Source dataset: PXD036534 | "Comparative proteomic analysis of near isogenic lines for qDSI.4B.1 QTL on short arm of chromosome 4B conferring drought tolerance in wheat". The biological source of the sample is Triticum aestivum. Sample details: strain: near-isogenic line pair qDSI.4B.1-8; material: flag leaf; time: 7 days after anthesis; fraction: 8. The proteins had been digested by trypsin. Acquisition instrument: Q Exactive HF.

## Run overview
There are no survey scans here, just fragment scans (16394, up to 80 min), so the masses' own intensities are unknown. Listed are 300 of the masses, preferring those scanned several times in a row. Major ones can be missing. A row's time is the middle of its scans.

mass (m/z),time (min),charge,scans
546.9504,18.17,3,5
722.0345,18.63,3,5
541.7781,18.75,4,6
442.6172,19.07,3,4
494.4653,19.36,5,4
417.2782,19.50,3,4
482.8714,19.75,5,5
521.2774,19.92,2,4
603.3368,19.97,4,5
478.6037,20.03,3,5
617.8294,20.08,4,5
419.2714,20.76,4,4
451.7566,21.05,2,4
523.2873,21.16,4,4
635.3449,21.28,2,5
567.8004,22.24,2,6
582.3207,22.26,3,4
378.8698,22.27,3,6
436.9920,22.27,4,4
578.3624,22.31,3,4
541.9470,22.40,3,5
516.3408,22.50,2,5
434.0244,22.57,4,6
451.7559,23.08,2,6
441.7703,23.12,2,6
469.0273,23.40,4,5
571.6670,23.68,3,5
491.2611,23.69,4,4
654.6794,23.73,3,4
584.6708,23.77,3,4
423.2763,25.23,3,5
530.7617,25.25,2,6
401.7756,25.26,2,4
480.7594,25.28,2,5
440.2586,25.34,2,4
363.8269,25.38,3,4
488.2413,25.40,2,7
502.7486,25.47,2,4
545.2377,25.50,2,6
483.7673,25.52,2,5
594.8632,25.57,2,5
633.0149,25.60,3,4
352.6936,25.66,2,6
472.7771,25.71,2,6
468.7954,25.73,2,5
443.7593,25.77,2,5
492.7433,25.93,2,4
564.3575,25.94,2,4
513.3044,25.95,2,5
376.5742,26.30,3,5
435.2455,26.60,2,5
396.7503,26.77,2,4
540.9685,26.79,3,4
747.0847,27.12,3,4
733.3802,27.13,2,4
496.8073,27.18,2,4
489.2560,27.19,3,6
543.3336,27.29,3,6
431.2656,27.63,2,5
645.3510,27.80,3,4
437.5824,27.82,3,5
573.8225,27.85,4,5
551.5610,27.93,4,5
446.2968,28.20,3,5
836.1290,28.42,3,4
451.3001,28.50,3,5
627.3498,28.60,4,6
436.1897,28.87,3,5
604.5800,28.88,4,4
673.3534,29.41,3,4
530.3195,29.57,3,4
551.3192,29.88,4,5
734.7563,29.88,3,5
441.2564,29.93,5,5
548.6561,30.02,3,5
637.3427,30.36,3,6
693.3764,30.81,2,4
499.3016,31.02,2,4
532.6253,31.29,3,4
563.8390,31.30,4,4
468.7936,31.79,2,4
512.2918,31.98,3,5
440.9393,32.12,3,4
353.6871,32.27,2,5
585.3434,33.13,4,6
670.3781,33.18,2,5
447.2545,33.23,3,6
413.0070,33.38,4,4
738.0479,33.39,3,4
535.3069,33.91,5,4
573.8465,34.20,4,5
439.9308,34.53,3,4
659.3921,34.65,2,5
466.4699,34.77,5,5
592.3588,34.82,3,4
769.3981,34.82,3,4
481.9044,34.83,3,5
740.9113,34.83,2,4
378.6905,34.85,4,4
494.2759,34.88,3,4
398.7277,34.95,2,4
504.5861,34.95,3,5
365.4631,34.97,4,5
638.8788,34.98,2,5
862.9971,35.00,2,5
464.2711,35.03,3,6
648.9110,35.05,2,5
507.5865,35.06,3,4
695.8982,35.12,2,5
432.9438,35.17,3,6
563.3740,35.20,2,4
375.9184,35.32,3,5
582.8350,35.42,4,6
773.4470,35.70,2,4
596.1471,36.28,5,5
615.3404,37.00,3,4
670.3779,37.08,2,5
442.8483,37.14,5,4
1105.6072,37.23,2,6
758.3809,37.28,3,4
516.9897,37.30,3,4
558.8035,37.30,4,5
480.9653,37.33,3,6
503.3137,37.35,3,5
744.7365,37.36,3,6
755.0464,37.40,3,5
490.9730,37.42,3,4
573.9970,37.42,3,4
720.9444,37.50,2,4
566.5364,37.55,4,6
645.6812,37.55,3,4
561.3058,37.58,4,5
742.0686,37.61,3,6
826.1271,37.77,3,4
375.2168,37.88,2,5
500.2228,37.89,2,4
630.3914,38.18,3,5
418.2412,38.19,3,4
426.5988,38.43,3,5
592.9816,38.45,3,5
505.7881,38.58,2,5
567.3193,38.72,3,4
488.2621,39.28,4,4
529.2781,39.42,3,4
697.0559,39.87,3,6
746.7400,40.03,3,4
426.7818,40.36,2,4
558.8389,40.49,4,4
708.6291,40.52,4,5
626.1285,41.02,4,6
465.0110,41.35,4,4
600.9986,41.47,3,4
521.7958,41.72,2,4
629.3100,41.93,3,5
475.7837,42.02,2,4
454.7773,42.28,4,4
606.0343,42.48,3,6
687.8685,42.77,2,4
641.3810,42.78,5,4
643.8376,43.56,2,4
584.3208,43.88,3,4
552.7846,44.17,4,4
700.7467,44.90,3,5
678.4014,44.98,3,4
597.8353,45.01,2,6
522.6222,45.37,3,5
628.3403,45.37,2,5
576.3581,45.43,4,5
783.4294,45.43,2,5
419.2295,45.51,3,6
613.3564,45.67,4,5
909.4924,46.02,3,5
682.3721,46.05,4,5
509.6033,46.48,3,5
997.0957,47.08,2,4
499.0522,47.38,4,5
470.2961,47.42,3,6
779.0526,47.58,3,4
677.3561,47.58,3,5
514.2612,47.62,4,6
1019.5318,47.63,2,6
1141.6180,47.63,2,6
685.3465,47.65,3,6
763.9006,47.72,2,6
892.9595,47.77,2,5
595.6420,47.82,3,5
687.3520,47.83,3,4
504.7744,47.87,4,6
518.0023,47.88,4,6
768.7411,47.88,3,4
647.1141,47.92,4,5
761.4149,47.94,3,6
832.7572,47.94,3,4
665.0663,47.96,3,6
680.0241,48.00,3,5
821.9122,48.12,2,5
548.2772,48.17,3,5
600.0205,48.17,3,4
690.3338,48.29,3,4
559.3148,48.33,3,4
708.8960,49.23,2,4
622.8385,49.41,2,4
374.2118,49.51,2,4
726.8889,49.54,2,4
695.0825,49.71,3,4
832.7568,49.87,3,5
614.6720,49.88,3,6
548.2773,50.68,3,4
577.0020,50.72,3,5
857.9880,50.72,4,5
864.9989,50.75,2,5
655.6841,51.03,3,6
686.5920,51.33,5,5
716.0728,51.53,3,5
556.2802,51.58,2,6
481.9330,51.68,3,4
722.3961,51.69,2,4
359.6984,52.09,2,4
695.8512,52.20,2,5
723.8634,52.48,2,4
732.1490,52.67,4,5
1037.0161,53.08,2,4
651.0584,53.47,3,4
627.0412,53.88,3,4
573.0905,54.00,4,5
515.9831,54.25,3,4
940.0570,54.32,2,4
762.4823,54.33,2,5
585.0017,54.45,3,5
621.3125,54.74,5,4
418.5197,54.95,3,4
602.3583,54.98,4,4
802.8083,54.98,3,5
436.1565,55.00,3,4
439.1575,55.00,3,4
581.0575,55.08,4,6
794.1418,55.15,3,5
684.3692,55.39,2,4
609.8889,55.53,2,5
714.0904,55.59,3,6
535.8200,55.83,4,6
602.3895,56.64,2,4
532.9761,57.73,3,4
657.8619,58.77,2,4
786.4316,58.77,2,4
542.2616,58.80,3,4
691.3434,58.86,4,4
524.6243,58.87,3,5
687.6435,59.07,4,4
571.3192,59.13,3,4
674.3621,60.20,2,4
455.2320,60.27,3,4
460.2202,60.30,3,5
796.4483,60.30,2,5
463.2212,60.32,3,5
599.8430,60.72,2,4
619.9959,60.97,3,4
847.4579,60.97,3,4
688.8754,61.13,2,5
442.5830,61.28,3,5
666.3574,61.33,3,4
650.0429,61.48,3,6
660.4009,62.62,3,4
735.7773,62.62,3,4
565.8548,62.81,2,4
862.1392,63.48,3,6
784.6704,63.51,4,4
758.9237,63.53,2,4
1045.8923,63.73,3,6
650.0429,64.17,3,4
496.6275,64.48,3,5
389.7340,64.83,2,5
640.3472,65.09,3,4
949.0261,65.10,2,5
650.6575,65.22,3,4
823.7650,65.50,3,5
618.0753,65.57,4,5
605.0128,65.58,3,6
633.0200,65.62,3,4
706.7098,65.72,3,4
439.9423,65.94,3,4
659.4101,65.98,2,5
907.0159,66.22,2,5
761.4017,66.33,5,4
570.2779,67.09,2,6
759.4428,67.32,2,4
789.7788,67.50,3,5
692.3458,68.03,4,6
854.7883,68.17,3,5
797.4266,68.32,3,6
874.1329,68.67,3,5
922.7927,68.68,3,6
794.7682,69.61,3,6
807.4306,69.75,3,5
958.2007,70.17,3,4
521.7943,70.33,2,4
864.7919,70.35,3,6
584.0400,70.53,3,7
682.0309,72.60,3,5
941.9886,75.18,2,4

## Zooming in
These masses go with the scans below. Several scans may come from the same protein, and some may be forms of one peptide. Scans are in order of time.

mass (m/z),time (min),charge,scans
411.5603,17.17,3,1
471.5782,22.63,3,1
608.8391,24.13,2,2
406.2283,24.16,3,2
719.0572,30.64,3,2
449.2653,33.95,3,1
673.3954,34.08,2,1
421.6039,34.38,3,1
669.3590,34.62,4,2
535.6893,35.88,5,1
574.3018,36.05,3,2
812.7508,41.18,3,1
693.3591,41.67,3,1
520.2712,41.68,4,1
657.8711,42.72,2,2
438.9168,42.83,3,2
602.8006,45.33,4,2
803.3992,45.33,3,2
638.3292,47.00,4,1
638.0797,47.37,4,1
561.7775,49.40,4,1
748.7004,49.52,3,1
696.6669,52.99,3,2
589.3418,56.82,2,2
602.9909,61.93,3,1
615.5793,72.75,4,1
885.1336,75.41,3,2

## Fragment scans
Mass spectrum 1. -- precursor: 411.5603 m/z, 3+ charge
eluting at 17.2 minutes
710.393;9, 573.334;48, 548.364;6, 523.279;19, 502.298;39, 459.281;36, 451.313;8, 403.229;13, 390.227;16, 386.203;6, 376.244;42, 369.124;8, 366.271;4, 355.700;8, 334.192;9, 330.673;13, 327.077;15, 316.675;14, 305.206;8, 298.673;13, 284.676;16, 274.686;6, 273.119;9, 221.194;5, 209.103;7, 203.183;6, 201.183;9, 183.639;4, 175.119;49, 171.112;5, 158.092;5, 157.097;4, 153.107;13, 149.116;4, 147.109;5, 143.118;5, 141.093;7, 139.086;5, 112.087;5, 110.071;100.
Fragment assignments:
y_1: 175.119
y_3: 403.229
y_4: 502.298
y_5: 573.334
y_6: 710.393
y_6^2+: 355.700
b_2: 523.279
b_3^2+: 330.673
y_1-NH3: 158.092
y_2-NH3: 273.119
y_3-NH3: 386.203
parent-CH4SO^3+: 390.227
int. AV-CO: 143.118
int. AV: 171.112
int. HA: 209.103
Imm-H: 110.071
Imm-R-NH3: 112.087
Interpretation: (itraq8)-AM(ox)HAVIDR (0.98)
Source protein: Ribulose bisphosphate carboxylase large chain (rbcL, P11383)

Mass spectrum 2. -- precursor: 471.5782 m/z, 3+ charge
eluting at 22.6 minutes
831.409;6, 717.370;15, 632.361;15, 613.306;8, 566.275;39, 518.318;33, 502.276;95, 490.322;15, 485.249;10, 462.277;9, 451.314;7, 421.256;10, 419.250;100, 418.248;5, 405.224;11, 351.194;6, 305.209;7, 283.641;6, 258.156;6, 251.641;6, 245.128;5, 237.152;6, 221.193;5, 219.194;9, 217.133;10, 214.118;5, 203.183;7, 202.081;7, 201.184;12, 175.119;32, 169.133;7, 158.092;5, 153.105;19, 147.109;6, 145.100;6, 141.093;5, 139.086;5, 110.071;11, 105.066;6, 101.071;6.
Fragment assignments:
y_1: 175.119
y_4: 566.275
y_4^2+: 283.641
b_1: 419.250
b_2: 518.318
b_3: 632.361
y_1-NH3: 158.092
y_2-CH4SO: 258.156
y_3-CH4SO: 405.224
y_4-CH4SO: 502.276
y_4-CH4SO^2+: 251.641
y_7-CH4SO: 831.409
a_2: 490.322
int. NS: 202.081
int. VN: 214.118
int. PF-CO: 217.133
int. PF: 245.128
Imm-Q: 101.071
intact tag: 305.209
Interpretation: (itraq8)-NVNSQPFM(ox)R (0.95)
Source protein: Ribulose bisphosphate carboxylase large chain (rbcL, P11383)

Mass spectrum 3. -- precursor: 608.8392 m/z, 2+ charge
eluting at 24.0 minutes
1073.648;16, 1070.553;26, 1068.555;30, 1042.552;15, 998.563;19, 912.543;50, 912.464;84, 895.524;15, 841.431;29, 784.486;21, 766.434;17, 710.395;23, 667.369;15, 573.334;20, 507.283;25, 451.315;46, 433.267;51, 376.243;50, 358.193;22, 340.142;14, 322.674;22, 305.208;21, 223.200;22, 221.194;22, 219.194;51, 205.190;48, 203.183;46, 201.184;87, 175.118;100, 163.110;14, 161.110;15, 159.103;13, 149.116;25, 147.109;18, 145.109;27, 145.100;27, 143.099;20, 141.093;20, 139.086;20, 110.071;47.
Against scan 1, this peptide measures about 16.00 Da lighter. Shared peaks include scan 1's y_1, y_5 and y_6. Moved by the same mass: scan 1's b_2 to 507.283.
Fragment assignments:
y_1: 175.118
y_5: 573.334
y_6: 710.395
y_7: 841.431
b_1: 376.243
b_2: 507.283
b_4^2+: 358.193
b_7: 1042.552
int. MHA: 340.142
Imm-H: 110.071
intact tag: 305.208
Interpretation: (itraq8)-AMHAVIDR (0.98)
Source protein: Ribulose bisphosphate carboxylase large chain (rbcL, P11383)

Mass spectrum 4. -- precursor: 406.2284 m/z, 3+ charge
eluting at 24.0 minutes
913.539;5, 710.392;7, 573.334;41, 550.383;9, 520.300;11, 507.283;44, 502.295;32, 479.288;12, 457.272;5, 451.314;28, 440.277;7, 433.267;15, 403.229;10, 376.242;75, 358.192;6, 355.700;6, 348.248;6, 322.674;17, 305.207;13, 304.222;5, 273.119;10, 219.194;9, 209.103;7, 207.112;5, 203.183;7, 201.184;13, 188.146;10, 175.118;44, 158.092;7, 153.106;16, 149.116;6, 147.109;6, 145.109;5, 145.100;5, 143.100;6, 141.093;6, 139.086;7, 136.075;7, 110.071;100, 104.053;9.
The same neutral mass as scan 3, in a different charge state and at about the same time. The peaks in common include scan 3's b_1, b_2, b_4^2+, y_1, y_5 and y_6.
Fragment assignments:
y_1: 175.118
y_3: 403.229
y_4: 502.295
y_5: 573.334
y_6: 710.392
y_6^2+: 355.700
b_1: 376.242
b_2: 507.283
b_3^2+: 322.674
b_4^2+: 358.192
y_1-NH3: 158.092
y_2-NH3: 273.119
a_1: 348.248
a_2: 479.288
int. HA: 209.103
Imm-M: 104.053
Imm-H: 110.071
Interpretation: (itraq8)-AMHAVIDR (0.98)
Source protein: Ribulose bisphosphate carboxylase large chain (rbcL, P11383)

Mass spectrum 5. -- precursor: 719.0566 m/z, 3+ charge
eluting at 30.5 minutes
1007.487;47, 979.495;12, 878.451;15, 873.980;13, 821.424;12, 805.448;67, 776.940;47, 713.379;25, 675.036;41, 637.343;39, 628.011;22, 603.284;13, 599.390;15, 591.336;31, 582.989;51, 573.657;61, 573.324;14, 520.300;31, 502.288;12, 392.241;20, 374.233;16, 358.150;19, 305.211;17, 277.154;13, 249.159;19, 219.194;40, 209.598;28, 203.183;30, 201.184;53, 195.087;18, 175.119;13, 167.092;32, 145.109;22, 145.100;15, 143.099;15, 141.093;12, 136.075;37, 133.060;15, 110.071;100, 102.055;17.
Fragment assignments:
y_1: 133.060
y_5: 603.284
b_1: 392.241
b_2: 520.300
b_3: 591.336
b_5: 821.424
b_6: 878.451
b_7: 1007.487
b_9^2+: 776.940
b_10^2+: 805.448
b_11^2+: 873.980
b_2-H2O: 502.288
b_3-H2O: 573.324
a_7: 979.495
parent-NH3^3+: 713.379
int. GH-CO: 167.092
int. GH: 195.087
int. YL-CO: 249.159
int. YL: 277.154
int. GHY: 358.150
Imm-E: 102.055
Imm-H: 110.071
Imm-Y: 136.075
intact tag: 305.211
Interpretation: (itraq8)-SQAETGEIK(itraq8)GHYLN (0.99)
Source protein: Ribulose bisphosphate carboxylase large chain (rbcL, P11383)

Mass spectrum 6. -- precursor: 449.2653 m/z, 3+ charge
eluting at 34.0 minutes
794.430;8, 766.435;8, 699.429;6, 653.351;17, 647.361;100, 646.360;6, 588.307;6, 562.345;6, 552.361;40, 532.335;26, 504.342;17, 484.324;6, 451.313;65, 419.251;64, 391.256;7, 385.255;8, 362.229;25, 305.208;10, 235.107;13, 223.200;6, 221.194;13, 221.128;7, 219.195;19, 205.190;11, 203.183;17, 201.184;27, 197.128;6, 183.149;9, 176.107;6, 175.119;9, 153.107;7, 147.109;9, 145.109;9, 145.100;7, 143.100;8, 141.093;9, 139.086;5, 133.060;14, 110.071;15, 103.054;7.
Fragment assignments:
y_1: 451.313
y_2: 552.361
y_3: 699.429
b_1: 362.229
b_2: 419.251
b_3: 532.335
b_4: 647.361
b_5: 794.430
a_2: 391.256
a_3: 504.342
a_5: 766.435
intact tag: 305.208
Interpretation: (itraq8)-GGLDFTK(itraq8) (0.90)
Source protein: Ribulose bisphosphate carboxylase large chain (rbcL, P11383)

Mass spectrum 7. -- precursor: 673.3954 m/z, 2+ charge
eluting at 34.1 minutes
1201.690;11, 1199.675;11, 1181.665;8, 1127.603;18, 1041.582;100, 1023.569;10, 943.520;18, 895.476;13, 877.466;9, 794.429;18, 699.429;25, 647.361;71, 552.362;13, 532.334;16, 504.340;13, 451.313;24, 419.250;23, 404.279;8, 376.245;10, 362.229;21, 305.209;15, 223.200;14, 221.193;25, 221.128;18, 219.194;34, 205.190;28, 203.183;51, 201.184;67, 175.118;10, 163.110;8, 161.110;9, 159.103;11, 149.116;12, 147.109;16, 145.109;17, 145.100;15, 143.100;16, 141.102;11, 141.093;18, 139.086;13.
Same neutral mass as scan 6, in a different charge state and at about the same time. Recurring here: that scan's b_1, b_2, b_3, b_4, b_5, y_1, y_2 and y_3.
Fragment assignments:
y_1: 451.313
y_2: 552.362
y_3: 699.429
b_1: 362.229
b_2: 419.250
b_3: 532.334
b_4: 647.361
b_5: 794.429
b_6: 895.476
b_6-H2O: 877.466
a_3: 504.340
intact tag: 305.209
Interpretation: (itraq8)-GGLDFTK(itraq8) (0.90)
Source protein: Ribulose bisphosphate carboxylase large chain (rbcL, P11383)

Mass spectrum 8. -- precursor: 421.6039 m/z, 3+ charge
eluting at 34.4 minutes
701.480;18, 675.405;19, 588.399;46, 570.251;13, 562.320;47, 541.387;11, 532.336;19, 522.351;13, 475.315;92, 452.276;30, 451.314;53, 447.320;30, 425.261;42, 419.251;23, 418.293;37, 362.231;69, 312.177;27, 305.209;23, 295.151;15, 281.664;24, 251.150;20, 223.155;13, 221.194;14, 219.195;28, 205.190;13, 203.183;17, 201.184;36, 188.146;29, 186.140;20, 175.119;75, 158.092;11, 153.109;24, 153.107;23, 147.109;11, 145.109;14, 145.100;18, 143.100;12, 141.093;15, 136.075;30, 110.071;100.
Fragment assignments:
y_1: 175.119
y_2: 312.177
y_3: 425.261
y_4: 562.320
y_4^2+: 281.664
y_5: 675.405
b_1: 362.231
b_2: 475.315
b_3: 588.399
b_4: 701.480
y_1-NH3: 158.092
y_2-NH3: 295.151
a_2: 447.320
int. LH-CO: 223.155
int. LH: 251.150
Imm-H: 110.071
Interpretation: (itraq8)-GLLLHIHR (0.99)
Source protein: Ribulose bisphosphate carboxylase large chain (rbcL, P11383)

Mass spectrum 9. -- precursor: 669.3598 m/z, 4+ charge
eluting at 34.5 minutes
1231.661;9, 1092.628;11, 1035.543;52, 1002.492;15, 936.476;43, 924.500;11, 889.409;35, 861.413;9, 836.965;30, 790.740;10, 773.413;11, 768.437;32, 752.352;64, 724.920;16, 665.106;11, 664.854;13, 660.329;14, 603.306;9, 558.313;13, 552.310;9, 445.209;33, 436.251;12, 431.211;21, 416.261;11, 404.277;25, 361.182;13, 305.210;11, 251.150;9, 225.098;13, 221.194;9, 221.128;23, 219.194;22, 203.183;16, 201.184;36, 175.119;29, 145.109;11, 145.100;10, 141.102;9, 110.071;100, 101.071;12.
Fragment assignments:
y_1: 175.119
y_3: 361.182
y_5: 603.306
y_7: 1092.628
y_11^2+: 724.920
y_12^2+: 768.437
y_13^2+: 836.965
y_13^3+: 558.313
b_1: 436.251
b_5: 752.352
b_6: 889.409
b_6^2+: 445.209
b_7: 1002.492
a_3: 552.310
a_6: 861.413
parent-H2O^4+: 664.854
parent-NH3^4+: 665.106
int. HS: 225.098
int. HI: 251.150
Imm-H: 110.071
intact tag: 305.210
Interpretation: (itraq8)-MSGGDHIHSGTVVGK(itraq8)LEGER (0.99)
Source protein: Ribulose bisphosphate carboxylase large chain (rbcL, P11383)

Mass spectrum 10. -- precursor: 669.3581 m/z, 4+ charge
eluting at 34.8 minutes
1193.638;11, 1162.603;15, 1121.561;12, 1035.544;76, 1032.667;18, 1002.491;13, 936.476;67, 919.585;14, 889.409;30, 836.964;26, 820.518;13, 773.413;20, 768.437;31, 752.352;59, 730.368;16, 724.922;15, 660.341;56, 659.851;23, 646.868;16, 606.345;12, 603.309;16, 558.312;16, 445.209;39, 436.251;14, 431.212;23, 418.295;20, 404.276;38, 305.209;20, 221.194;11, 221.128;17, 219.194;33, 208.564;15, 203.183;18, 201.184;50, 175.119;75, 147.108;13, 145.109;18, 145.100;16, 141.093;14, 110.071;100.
Same precursor as scan 9 and at about the same time. Shared peaks include scan 9's b_6^2+, b_7, y_1, y_5, y_11^2+, y_12^2+, y_13^2+ and y_13^3+.
Fragment assignments:
y_1: 175.119
y_5: 603.309
y_11^2+: 724.922
y_12^2+: 768.437
y_13^2+: 836.964
y_13^3+: 558.312
b_1: 436.251
b_5: 752.352
b_6: 889.409
b_6^2+: 445.209
b_7: 1002.491
Imm-H: 110.071
intact tag: 305.209
Interpretation: (itraq8)-MSGGDHIHSGTVVGK(itraq8)LEGER (0.90)
Source protein: Ribulose bisphosphate carboxylase large chain (rbcL, P11383)

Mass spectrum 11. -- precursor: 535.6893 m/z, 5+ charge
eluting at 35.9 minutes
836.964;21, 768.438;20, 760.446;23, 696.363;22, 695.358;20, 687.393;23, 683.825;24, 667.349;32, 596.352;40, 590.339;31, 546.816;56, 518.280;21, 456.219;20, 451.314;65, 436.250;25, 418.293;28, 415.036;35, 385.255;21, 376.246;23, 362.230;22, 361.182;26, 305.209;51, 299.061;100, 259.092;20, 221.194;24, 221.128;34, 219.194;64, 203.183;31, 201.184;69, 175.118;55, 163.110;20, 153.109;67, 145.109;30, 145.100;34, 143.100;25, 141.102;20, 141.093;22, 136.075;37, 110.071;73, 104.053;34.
Same neutral mass as scan 9, at another charge. Shared peaks include that scan's b_1, y_1, y_3, y_12^2+ and y_13^2+.
Fragment assignments:
y_1: 175.118
y_3: 361.182
y_7^2+: 546.816
y_8^2+: 596.352
y_12^2+: 768.438
y_13^2+: 836.964
b_1: 436.250
b_11-H2O^2+: 683.825
Imm-M: 104.053
Imm-H: 110.071
intact tag: 305.209
Interpretation: (itraq8)-MSGGDHIHSGTVVGK(itraq8)LEGER (0.90)
Source protein: Ribulose bisphosphate carboxylase large chain (rbcL, P11383)

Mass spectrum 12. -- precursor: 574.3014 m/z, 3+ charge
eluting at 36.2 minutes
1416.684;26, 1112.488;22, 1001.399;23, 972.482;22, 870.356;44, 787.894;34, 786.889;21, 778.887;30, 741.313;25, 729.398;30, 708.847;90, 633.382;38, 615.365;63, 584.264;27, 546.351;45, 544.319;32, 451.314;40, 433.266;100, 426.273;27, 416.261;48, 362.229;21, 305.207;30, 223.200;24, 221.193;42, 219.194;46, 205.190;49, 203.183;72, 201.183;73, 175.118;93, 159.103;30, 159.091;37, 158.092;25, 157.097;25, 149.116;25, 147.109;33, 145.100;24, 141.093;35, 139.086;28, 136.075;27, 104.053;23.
Fragment assignments:
y_1: 175.118
y_4^2+: 426.273
b_1: 362.229
b_4: 741.313
b_5: 870.356
b_6: 1001.399
y_1-NH3: 158.092
Imm-M: 104.053
Interpretation: (itraq8)-GTC(mmts)EEMIK(itraq8)R (0.98)
Source protein: Ribulose bisphosphate carboxylase large chain (rbcL, P11383)

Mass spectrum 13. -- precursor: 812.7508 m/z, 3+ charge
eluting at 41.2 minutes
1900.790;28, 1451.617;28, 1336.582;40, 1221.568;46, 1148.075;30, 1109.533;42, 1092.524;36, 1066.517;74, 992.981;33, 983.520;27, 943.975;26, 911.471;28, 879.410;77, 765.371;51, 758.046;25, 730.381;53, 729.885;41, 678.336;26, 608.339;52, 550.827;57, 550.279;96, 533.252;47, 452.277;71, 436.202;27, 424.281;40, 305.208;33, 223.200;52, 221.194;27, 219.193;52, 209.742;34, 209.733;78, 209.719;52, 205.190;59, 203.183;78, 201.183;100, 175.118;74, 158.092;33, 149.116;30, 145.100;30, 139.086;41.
Fragment assignments:
y_1: 175.118
y_4: 550.279
y_5: 678.336
y_6: 765.371
y_7: 879.410
y_9: 1092.524
y_10: 1221.568
y_11: 1336.582
y_12: 1451.617
y_14^2+: 992.981
b_1: 452.277
b_4^2+: 550.827
b_5^2+: 608.339
b_7^2+: 729.885
b_11^2+: 943.975
y_1-NH3: 158.092
y_3-NH3: 436.202
y_4-NH3: 533.252
b_12-H2O^2+: 983.520
a_1: 424.281
b_7^2+ isotope: 730.381
Interpretation: (itraq8)-FTK(itraq8)DDENVNSQPFMR (0.99)
Source protein: Ribulose bisphosphate carboxylase large chain (rbcL, P11383)

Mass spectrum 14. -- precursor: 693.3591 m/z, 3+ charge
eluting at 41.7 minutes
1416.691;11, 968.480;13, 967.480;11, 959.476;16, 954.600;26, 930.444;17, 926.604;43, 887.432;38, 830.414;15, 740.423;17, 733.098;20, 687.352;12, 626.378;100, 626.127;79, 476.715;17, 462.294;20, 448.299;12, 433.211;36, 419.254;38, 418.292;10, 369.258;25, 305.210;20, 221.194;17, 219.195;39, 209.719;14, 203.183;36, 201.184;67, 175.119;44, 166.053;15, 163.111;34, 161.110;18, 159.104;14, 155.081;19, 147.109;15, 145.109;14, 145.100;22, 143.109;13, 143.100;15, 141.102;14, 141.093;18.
Fragment assignments:
y_1: 175.119
y_9: 1416.691
y_12^2+: 830.414
b_1: 419.254
a_2: 462.294
parent-H2O^3+: 687.352
intact tag: 305.210
Interpretation: (itraq8)-NATAGTC(mmts)EEMIK(itraq8)R (0.45); or anything else (0.55)
Source protein: Ribulose bisphosphate carboxylase large chain (rbcL, P11383), if the peptide is right

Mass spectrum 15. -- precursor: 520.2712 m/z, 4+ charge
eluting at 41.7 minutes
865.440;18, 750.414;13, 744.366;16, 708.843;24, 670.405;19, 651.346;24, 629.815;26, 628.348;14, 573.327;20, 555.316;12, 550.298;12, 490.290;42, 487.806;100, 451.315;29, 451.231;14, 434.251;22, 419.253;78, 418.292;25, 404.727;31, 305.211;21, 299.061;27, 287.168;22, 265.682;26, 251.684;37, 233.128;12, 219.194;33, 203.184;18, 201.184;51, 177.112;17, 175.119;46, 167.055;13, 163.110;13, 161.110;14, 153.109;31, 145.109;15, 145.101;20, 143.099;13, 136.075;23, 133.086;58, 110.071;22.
Fragment assignments:
y_1: 175.119
y_6^2+: 555.316
y_7^2+: 629.815
y_9^2+: 708.843
y_10^2+: 744.366
b_1: 419.253
b_2: 490.290
b_3-H2O: 573.327
intact tag: 305.211
Interpretation: (itraq8)-NATAGTC(mmts)EEMIK(itraq8)R (0.99)
Source protein: Ribulose bisphosphate carboxylase large chain (rbcL, P11383)

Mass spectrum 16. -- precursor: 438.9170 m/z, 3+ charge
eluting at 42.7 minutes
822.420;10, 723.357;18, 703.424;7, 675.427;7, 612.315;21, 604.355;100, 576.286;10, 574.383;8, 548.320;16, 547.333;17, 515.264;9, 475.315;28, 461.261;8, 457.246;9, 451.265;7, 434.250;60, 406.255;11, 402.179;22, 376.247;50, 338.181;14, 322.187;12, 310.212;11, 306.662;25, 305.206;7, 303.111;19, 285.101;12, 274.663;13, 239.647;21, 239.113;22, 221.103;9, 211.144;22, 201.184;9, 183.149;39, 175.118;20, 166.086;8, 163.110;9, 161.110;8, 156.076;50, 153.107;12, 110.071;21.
Fragment assignments:
y_1: 156.076
y_2: 303.111
y_3: 402.179
y_4: 515.264
y_5: 612.315
y_5^2+: 306.662
b_1: 434.250
b_2: 547.333
b_3: 604.355
b_4: 703.424
y_2-CH4SO: 239.113
y_2-H2O: 285.101
y_3-CH4SO: 338.181
y_4-CH4SO: 451.265
y_5-CH4SO: 548.320
y_5-CH4SO^2+: 274.663
a_1: 406.255
int. PI-CO: 183.149
int. PI: 211.144
int. VPI: 310.212
int. PIVM(ox): 457.246
Imm-H: 110.071
Interpretation: (itraq8)-ELGVPIVM(ox)H (0.99)
Source protein: Ribulose bisphosphate carboxylase large chain (rbcL, P11383)

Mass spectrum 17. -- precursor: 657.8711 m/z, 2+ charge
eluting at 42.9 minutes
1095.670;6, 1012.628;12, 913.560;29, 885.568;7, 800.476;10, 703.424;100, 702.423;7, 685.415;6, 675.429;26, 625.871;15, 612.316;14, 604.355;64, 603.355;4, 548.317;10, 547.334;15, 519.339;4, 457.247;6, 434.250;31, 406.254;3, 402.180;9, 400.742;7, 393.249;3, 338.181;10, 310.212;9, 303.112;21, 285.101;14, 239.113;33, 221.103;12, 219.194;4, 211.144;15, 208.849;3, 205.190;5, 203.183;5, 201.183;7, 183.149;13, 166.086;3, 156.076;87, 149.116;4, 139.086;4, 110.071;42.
Same neutral mass as scan 16, at another charge and at about the same time. Recurring here: scan 16's b_1, b_2, b_3, b_4, y_1, y_2, y_3 and y_5.
Fragment assignments:
y_1: 156.076
y_2: 303.112
y_3: 402.180
y_5: 612.316
b_1: 434.250
b_2: 547.334
b_3: 604.355
b_4: 703.424
b_5: 800.476
b_6: 913.560
b_7: 1012.628
y_2-CH4SO: 239.113
y_2-H2O: 285.101
y_3-CH4SO: 338.181
y_5-CH4SO: 548.317
b_4-H2O: 685.415
b_8-CH4SO: 1095.670
a_1: 406.254
a_2: 519.339
a_4: 675.429
a_6: 885.568
parent-CH4SO^2+: 625.871
int. PI-CO: 183.149
int. PI: 211.144
int. VPI: 310.212
int. PIVM(ox): 457.247
Imm-H: 110.071
Interpretation: (itraq8)-ELGVPIVM(ox)H (0.99)
Source protein: Ribulose bisphosphate carboxylase large chain (rbcL, P11383)

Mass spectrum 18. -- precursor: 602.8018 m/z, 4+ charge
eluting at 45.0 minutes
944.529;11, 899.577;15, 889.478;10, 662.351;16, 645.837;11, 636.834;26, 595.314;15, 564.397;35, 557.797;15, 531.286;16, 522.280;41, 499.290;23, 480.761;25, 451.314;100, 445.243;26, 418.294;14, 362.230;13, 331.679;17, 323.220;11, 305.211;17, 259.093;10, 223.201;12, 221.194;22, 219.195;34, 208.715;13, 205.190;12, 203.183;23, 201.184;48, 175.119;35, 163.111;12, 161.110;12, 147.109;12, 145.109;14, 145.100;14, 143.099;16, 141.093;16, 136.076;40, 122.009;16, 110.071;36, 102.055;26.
Fragment assignments:
y_1: 451.314
y_2: 564.397
b_1: 362.230
b_2: 499.290
b_3: 662.351
b_3^2+: 331.679
b_5: 889.478
b_5^2+: 445.243
b_6^2+: 480.761
b_7^2+: 531.286
b_9^2+: 595.314
b_10^2+: 645.837
b_7-H2O^2+: 522.280
b_8-H2O^2+: 557.797
b_10-H2O^2+: 636.834
int. EE: 259.093
Imm-E: 102.055
Imm-H: 110.071
Imm-Y: 136.076
intact tag: 305.211
Interpretation: (itraq8)-GHYLNATAGTC(mmts)EEM(ox)IK(itraq8) (0.99)
Source protein: Ribulose bisphosphate carboxylase large chain (rbcL, P11383)

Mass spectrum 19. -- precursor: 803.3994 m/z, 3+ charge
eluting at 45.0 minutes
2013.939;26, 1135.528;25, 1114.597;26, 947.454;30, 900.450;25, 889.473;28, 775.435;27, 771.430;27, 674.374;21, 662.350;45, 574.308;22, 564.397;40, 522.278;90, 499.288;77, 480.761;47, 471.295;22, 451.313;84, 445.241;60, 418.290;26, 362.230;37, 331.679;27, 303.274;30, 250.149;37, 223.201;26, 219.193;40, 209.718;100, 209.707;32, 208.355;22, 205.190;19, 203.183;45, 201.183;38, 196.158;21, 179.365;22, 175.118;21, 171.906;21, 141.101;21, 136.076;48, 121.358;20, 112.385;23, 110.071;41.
The same neutral mass as scan 18, at another charge and at about the same time. The peaks in common include that scan's b_2, b_3, b_3^2+, b_5, b_5^2+, b_6^2+, y_1 and y_2.
Fragment assignments:
y_1: 451.313
y_2: 564.397
b_1: 362.230
b_2: 499.288
b_2^2+: 250.149
b_3: 662.350
b_3^2+: 331.679
b_4: 775.435
b_5: 889.473
b_5^2+: 445.241
b_6^2+: 480.761
b_7-H2O^2+: 522.278
b_8-H2O: 1114.597
a_2: 471.295
Imm-H: 110.071
Imm-Y: 136.076
Interpretation: (itraq8)-GHYLNATAGTC(mmts)EEM(ox)IK(itraq8) (0.99)
Source protein: Ribulose bisphosphate carboxylase large chain (rbcL, P11383)

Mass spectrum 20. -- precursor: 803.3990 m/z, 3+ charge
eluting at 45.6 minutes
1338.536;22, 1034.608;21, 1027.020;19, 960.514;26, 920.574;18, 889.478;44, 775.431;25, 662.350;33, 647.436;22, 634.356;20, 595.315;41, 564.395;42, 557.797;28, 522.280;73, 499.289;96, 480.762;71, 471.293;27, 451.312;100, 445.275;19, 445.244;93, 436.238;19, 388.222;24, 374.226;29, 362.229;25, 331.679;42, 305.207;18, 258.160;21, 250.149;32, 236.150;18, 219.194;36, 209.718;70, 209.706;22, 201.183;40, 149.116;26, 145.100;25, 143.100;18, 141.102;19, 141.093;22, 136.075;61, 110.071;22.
The same precursor as scan 19. Shared peaks include scan 19's b_3, b_3^2+, b_4, b_5, b_5^2+, b_6^2+, y_1 and y_2.
Fragment assignments:
y_1: 451.312
y_2: 564.395
b_1: 362.229
b_2: 499.289
b_2^2+: 250.149
b_3: 662.350
b_3^2+: 331.679
b_4: 775.431
b_4^2+: 388.222
b_5: 889.478
b_5^2+: 445.244
b_6: 960.514
b_6^2+: 480.762
b_9^2+: 595.315
y_3-CH4SO: 647.436
b_5-H2O^2+: 436.238
b_7-H2O^2+: 522.280
b_8-H2O^2+: 557.797
a_2: 471.293
a_3: 634.356
Imm-H: 110.071
Imm-Y: 136.075
Interpretation: (itraq8)-GHYLNATAGTC(mmts)EEM(ox)IK(itraq8) (0.99)
Source protein: Ribulose bisphosphate carboxylase large chain (rbcL, P11383)

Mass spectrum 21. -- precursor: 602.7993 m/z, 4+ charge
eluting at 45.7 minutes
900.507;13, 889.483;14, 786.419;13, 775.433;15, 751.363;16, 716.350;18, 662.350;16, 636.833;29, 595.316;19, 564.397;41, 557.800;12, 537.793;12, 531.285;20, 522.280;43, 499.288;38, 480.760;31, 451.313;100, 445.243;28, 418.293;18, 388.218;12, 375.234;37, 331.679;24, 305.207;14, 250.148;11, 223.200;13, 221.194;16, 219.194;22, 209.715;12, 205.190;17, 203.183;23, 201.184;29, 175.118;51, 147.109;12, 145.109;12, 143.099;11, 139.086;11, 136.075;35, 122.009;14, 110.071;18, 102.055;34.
The same neutral mass as scan 20, in a different charge state and at about the same time. The peaks in common include scan 20's b_4, b_4^2+, b_5, b_5^2+, b_6^2+, b_9^2+, y_1 and y_2.
Fragment assignments:
y_1: 451.313
y_2: 564.397
b_2: 499.288
b_2^2+: 250.148
b_3: 662.350
b_3^2+: 331.679
b_4: 775.433
b_4^2+: 388.218
b_5: 889.483
b_5^2+: 445.243
b_6^2+: 480.760
b_7^2+: 531.285
b_9^2+: 595.316
b_7-H2O^2+: 522.280
b_8-H2O^2+: 557.800
b_10-H2O^2+: 636.833
Imm-E: 102.055
Imm-H: 110.071
Imm-Y: 136.075
intact tag: 305.207
Interpretation: (itraq8)-GHYLNATAGTC(mmts)EEM(ox)IK(itraq8) (0.99)
Source protein: Ribulose bisphosphate carboxylase large chain (rbcL, P11383)

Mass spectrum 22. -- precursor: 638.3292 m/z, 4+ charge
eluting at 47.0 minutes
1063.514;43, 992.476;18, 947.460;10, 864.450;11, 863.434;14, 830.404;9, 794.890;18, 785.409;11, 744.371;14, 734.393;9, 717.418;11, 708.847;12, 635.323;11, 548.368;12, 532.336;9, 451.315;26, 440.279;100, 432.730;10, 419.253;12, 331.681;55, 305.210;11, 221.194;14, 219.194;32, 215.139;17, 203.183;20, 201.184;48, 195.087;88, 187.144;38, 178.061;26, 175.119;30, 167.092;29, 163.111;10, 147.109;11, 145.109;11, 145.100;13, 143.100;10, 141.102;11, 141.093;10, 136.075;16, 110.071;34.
Fragment assignments:
y_1: 175.119
y_9^2+: 708.847
y_10^2+: 744.371
y_11^2+: 794.890
y_12^2+: 830.404
b_3^2+: 331.681
Imm-H: 110.071
Imm-Y: 136.075
intact tag: 305.210
Interpretation: (itraq8)-GHYLNATAGTC(mmts)EEMIK(itraq8)R picked at isotope +2 (0.85); or anything else (0.15)
Source protein: Ribulose bisphosphate carboxylase large chain (rbcL, P11383)

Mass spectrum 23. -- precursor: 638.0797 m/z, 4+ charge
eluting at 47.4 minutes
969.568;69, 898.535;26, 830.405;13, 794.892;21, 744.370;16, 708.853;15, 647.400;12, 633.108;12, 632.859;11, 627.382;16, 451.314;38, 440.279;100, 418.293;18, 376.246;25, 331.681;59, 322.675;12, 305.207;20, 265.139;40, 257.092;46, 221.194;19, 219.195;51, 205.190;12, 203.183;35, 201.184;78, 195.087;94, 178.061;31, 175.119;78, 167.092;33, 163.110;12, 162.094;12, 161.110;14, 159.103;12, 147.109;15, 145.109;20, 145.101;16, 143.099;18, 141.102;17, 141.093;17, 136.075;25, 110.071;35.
Fragment assignments:
y_1: 175.119
y_9^2+: 708.853
y_10^2+: 744.370
y_11^2+: 794.892
y_12^2+: 830.405
b_3^2+: 331.681
b_3-H2O^2+: 322.675
Imm-H: 110.071
Imm-Y: 136.075
Interpretation: (itraq8)-GHYLNATAGTC(mmts)EEMIK(itraq8)R picked at isotope +1 (0.75); or anything else (0.25)
Source protein: Ribulose bisphosphate carboxylase large chain (rbcL, P11383), if the peptide is right

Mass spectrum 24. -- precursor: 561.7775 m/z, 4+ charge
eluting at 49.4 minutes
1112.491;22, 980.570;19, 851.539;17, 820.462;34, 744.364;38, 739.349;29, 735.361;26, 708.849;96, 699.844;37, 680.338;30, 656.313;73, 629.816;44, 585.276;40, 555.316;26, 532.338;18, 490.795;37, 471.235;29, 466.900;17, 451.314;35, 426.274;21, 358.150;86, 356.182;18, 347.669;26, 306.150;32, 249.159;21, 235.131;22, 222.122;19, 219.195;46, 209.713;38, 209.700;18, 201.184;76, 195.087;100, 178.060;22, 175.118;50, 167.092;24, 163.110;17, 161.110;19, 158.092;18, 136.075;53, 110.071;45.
Against scan 15, this peptide measures about 166.03 Da heavier. Shared peaks include scan 15's y_1, y_6^2+, y_7^2+, y_9^2+ and y_10^2+. Moved by the same mass: scan 15's b_1 to 585.276 (b_5 here), b_2 to 656.313 (b_6 here).
Fragment assignments:
y_1: 175.118
y_4: 851.539
y_4^2+: 426.274
y_5^2+: 490.795
y_6^2+: 555.316
y_7^2+: 629.816
y_8^2+: 680.338
y_9^2+: 708.849
y_10^2+: 744.364
b_2: 195.087
b_3: 358.150
b_4: 471.235
b_5: 585.276
b_6: 656.313
y_1-NH3: 158.092
y_9-H2O^2+: 699.844
y_10-H2O^2+: 735.361
b_7-H2O: 739.349
a_2: 167.092
Imm-H: 110.071
Imm-Y: 136.075
Interpretation: GHYLNATAGTC(mmts)EEMIK(itraq8)R (0.99)
Source protein: Ribulose bisphosphate carboxylase large chain (rbcL, P11383)

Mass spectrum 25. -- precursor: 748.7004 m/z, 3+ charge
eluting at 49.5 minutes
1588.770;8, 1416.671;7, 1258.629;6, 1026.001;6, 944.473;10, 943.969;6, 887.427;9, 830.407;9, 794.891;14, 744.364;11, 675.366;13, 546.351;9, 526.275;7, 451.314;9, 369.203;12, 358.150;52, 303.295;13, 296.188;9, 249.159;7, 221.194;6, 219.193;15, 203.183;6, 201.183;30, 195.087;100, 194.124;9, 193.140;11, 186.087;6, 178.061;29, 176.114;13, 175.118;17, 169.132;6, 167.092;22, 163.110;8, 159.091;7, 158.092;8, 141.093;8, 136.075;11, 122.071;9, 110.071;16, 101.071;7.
The same neutral mass as scan 24, in a different charge state and at about the same time. The peaks in common include that scan's b_2, b_3, y_1 and y_10^2+.
Fragment assignments:
y_1: 175.118
y_7: 1258.629
y_9: 1416.671
y_10^2+: 744.364
y_11: 1588.770
y_11^2+: 794.891
y_12^2+: 830.407
y_13^2+: 887.427
y_14^2+: 943.969
b_2: 195.087
b_3: 358.150
y_1-NH3: 158.092
a_2: 167.092
int. NA: 186.087
Imm-H: 110.071
Imm-Y: 136.075
y_14^2+ isotope: 944.473
Interpretation: GHYLNATAGTC(mmts)EEMIK(itraq8)R (0.99)
Source protein: Ribulose bisphosphate carboxylase large chain (rbcL, P11383)

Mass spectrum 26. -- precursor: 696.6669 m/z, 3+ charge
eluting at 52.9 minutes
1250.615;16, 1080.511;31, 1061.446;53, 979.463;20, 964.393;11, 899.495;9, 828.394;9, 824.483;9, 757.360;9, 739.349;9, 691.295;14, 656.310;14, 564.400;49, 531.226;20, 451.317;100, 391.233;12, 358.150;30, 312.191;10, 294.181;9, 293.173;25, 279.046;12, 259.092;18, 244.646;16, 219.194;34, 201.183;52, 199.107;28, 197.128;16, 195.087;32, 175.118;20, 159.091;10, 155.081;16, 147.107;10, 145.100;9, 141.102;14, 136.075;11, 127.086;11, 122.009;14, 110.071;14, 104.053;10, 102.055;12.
Compared with scan 24, the neutral mass is about 156.10 Da lighter. Shared peaks include scan 24's b_2, b_3 and b_6.
Fragment assignments:
y_1: 451.317
y_2: 564.400
y_4: 824.483
b_2: 195.087
b_3: 358.150
b_6: 656.310
b_7: 757.360
b_8: 828.394
b_7-H2O: 739.349
Imm-E: 102.055
Imm-M: 104.053
Imm-H: 110.071
Imm-Y: 136.075
Interpretation: GHYLNATAGTC(mmts)EEMIK(itraq8) (0.99)
Source protein: Ribulose bisphosphate carboxylase large chain (rbcL, P11383)

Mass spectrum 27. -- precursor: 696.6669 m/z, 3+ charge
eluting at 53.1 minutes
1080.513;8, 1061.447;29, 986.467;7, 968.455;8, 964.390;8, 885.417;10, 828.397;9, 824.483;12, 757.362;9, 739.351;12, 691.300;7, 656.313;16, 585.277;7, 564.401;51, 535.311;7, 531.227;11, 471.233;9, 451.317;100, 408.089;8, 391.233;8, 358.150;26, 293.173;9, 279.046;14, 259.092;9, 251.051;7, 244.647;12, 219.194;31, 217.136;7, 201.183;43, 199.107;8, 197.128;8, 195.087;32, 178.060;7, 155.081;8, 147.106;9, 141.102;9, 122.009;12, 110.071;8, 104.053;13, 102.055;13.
The same precursor as scan 26 and at about the same time. Shared peaks include that scan's b_2, b_3, b_6, b_7, b_8, y_1, y_2 and y_4.
Fragment assignments:
y_1: 451.317
y_2: 564.401
y_4: 824.483
b_2: 195.087
b_3: 358.150
b_4: 471.233
b_5: 585.277
b_6: 656.313
b_7: 757.362
b_8: 828.397
b_9: 885.417
b_10: 986.467
b_7-H2O: 739.351
b_10-H2O: 968.455
int. TC(mmts): 251.051
int. EE: 259.092
int. C(mmts)E: 279.046
int. C(mmts)EE: 408.089
Imm-E: 102.055
Imm-M: 104.053
Imm-H: 110.071
Interpretation: GHYLNATAGTC(mmts)EEMIK(itraq8) (0.99)
Source protein: Ribulose bisphosphate carboxylase large chain (rbcL, P11383)

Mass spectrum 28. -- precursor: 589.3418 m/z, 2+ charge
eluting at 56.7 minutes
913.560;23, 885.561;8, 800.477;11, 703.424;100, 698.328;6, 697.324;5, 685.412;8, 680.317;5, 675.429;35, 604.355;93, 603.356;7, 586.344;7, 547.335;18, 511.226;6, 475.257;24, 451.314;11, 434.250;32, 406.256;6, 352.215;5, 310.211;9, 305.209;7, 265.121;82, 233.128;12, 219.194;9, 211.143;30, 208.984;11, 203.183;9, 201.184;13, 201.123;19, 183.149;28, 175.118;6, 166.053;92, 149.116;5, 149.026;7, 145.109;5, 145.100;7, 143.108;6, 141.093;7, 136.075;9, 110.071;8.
Against scan 17, this peptide measures about 137.06 Da lighter. Shared peaks include scan 17's b_1, b_2, b_3, b_4, b_5 and b_6. Moved by the same mass: that scan's y_2 to 166.053 (y_1 here), y_3 to 265.121 (y_2 here), y_5 to 475.257 (y_4 here).
Fragment assignments:
y_1: 166.053
y_2: 265.121
y_4: 475.257
b_1: 434.250
b_2: 547.335
b_3: 604.355
b_4: 703.424
b_5: 800.477
b_6: 913.560
y_2-CH4SO: 201.123
b_3-H2O: 586.344
b_4-H2O: 685.412
a_1: 406.256
a_4: 675.429
a_6: 885.561
int. PI-CO: 183.149
int. PI: 211.143
int. VPI: 310.211
intact tag: 305.209
Interpretation: (itraq8)-ELGVPIVM(ox) (0.99)
Source protein: Ribulose bisphosphate carboxylase large chain (rbcL, P11383)

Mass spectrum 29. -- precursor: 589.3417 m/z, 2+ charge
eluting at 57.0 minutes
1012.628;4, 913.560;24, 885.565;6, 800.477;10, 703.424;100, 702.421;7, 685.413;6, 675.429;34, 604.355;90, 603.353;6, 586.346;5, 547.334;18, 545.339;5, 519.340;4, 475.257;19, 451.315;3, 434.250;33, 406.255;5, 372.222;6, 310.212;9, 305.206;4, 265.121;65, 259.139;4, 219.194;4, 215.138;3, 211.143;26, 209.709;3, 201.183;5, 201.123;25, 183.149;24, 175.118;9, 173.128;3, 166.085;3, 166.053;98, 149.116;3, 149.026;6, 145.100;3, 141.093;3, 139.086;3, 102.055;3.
The same precursor as scan 28 and at about the same time. Shared peaks include that scan's b_2, b_3, b_4, b_5, b_6, y_1, y_2 and y_4.
Fragment assignments:
y_1: 166.053
y_2: 265.121
y_4: 475.257
b_1: 434.250
b_2: 547.334
b_3: 604.355
b_4: 703.424
b_5: 800.477
b_6: 913.560
b_7: 1012.628
y_2-CH4SO: 201.123
b_3-H2O: 586.346
b_4-H2O: 685.413
a_1: 406.255
a_2: 519.340
a_4: 675.429
a_6: 885.565
int. PI-CO: 183.149
int. PI: 211.143
int. VPI: 310.212
Imm-E: 102.055
Interpretation: (itraq8)-ELGVPIVM(ox) (0.99)
Source protein: Ribulose bisphosphate carboxylase large chain (rbcL, P11383)

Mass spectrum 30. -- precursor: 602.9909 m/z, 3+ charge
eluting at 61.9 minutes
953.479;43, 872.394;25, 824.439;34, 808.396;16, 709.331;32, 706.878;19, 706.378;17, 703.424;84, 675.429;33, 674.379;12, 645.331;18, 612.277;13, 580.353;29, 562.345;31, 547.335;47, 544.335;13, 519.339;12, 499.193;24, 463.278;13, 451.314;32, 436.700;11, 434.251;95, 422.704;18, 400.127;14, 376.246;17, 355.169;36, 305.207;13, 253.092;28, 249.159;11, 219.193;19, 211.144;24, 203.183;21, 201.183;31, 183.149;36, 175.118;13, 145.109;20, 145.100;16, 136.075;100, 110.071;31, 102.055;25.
Fragment assignments:
b_1: 434.251
b_2: 547.335
b_4: 703.424
b_10^2+: 706.378
y_1-H2O: 102.055
a_2: 519.339
int. M(ox)HD: 400.127
int. PIVM(ox)HD: 709.331
Imm-H: 110.071
Imm-Y: 136.075
b_10^2+ isotope: 706.878
Interpretation: (itraq8)-ELGVPIVM(ox)HDYLT (0.25); or anything else (0.75)
Source protein: Ribulose bisphosphate carboxylase large chain (rbcL, P11383), if the peptide is right

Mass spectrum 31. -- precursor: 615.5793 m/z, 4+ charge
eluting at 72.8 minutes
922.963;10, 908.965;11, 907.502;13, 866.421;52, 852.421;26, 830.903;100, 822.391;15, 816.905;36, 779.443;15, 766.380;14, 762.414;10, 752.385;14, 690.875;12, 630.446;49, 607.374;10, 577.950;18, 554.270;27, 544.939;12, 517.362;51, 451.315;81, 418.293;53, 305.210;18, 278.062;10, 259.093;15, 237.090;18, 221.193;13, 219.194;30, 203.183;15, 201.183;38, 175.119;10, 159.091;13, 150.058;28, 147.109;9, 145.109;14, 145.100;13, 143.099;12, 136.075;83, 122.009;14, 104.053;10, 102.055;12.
Fragment assignments:
y_1: 451.315
b_3: 762.414
b_9^2+: 766.380
b_10^2+: 830.903
b_10^3+: 554.270
b_11^2+: 866.421
b_11^3+: 577.950
b_12^2+: 922.963
b_10-NH3^2+: 822.391
Imm-E: 102.055
Imm-Y: 136.075
Imm-W: 159.091
intact tag: 305.210
Interpretation: (itraq8)-WRDRFVFC(mmts)AEAIYK(itraq8) picked at isotope +1 (0.70); or anything else (0.30)
Source protein: Ribulose bisphosphate carboxylase large chain (rbcL, P11383), if the peptide is right

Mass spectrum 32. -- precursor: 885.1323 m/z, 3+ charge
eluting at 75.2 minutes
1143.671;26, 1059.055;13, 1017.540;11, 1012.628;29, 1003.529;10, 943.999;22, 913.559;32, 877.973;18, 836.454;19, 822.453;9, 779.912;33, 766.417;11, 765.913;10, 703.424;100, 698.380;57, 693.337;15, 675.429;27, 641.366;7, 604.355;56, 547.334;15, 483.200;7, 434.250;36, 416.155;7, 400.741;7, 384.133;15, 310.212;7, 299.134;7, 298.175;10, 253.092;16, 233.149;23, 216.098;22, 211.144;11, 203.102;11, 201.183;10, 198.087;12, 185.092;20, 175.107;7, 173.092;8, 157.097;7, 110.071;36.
Relative to scan 16, this peptide measures about 1338.65 Da heavier. Recurring here: scan 16's b_1, b_2, b_3 and b_4.
Fragment assignments:
y_2: 233.149
b_1: 434.250
b_2: 547.334
b_3: 604.355
b_4: 703.424
b_6: 913.559
b_7: 1012.628
b_8: 1143.671
b_10^2+: 698.380
b_11^2+: 779.912
b_12^2+: 836.454
b_15^2+: 943.999
b_16^2+: 1017.540
b_13-H2O^2+: 877.973
b_17-H2O^2+: 1059.055
a_4: 675.429
int. GV: 157.097
int. TA: 173.092
int. TT-CO: 175.107
int. TT-H2O: 185.092
int. NT-H2O: 198.087
int. TT: 203.102
int. PI: 211.144
int. NT: 216.098
int. HD: 253.092
int. VPI: 310.212
int. MHD: 384.133
int. HDY: 416.155
int. VMHD: 483.200
int. PIVMHD: 693.337
Imm-H: 110.071
Interpretation: (itraq8)-ELGVPIVMHDYLTGGFTANTTL (0.99)
Source protein: Ribulose bisphosphate carboxylase large chain (rbcL, P11383)

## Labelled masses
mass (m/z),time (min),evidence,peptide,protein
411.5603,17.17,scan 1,(itraq8)-AM(ox)HAVIDR,rbcL
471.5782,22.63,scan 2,(itraq8)-NVNSQPFM(ox)R,rbcL
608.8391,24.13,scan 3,(itraq8)-AMHAVIDR,rbcL
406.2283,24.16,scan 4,(itraq8)-AMHAVIDR,rbcL
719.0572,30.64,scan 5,(itraq8)-SQAETGEIK(itraq8)GHYLN,rbcL
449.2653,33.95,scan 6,(itraq8)-GGLDFTK(itraq8),rbcL
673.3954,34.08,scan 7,(itraq8)-GGLDFTK(itraq8),rbcL
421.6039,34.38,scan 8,(itraq8)-GLLLHIHR,rbcL
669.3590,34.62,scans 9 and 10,(itraq8)-MSGGDHIHSGTVVGK(itraq8)LEGER,rbcL
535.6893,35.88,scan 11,(itraq8)-MSGGDHIHSGTVVGK(itraq8)LEGER,rbcL
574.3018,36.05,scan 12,(itraq8)-GTC(mmts)EEMIK(itraq8)R,rbcL
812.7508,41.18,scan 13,(itraq8)-FTK(itraq8)DDENVNSQPFMR,rbcL
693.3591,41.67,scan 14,(itraq8)-NATAGTC(mmts)EEMIK(itraq8)R (only a guess),"rbcL, if the peptide is right"
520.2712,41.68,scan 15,(itraq8)-NATAGTC(mmts)EEMIK(itraq8)R,rbcL
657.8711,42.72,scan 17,(itraq8)-ELGVPIVM(ox)H,rbcL
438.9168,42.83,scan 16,(itraq8)-ELGVPIVM(ox)H,rbcL
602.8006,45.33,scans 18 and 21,(itraq8)-GHYLNATAGTC(mmts)EEM(ox)IK(itraq8),rbcL
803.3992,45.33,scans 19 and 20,(itraq8)-GHYLNATAGTC(mmts)EEM(ox)IK(itraq8),rbcL
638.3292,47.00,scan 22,(itraq8)-GHYLNATAGTC(mmts)EEMIK(itraq8)R picked at isotope +2,rbcL
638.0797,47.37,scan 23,(itraq8)-GHYLNATAGTC(mmts)EEMIK(itraq8)R picked at isotope +1 (uncertain),"rbcL, if the peptide is right"
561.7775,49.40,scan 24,GHYLNATAGTC(mmts)EEMIK(itraq8)R,rbcL
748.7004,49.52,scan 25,GHYLNATAGTC(mmts)EEMIK(itraq8)R,rbcL
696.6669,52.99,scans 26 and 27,GHYLNATAGTC(mmts)EEMIK(itraq8),rbcL
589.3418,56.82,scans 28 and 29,(itraq8)-ELGVPIVM(ox),rbcL
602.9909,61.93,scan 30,(itraq8)-ELGVPIVM(ox)HDYLT (only a guess),"rbcL, if the peptide is right"
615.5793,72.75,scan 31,(itraq8)-WRDRFVFC(mmts)AEAIYK(itraq8) picked at isotope +1 (uncertain),"rbcL, if the peptide is right"
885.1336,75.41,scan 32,(itraq8)-ELGVPIVMHDYLTGGFTANTTL,rbcL

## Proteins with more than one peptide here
- Scans 1, 2, 3, 4, 5, 6, 7, 8, 9, 10, 11, 12, 13, 15, 16, 17, 18, 19, 20, 21, 22, 24, 25, 26, 27, 28, 29 and 32: 14 peptides of Ribulose bisphosphate carboxylase large chain (rbcL, P11383). These scans cover residues 195-213, 228-253, 259-280, 288-303 and 320-339 of its 477 residues. Scans 14, 23, 30 and 31 may belong here too.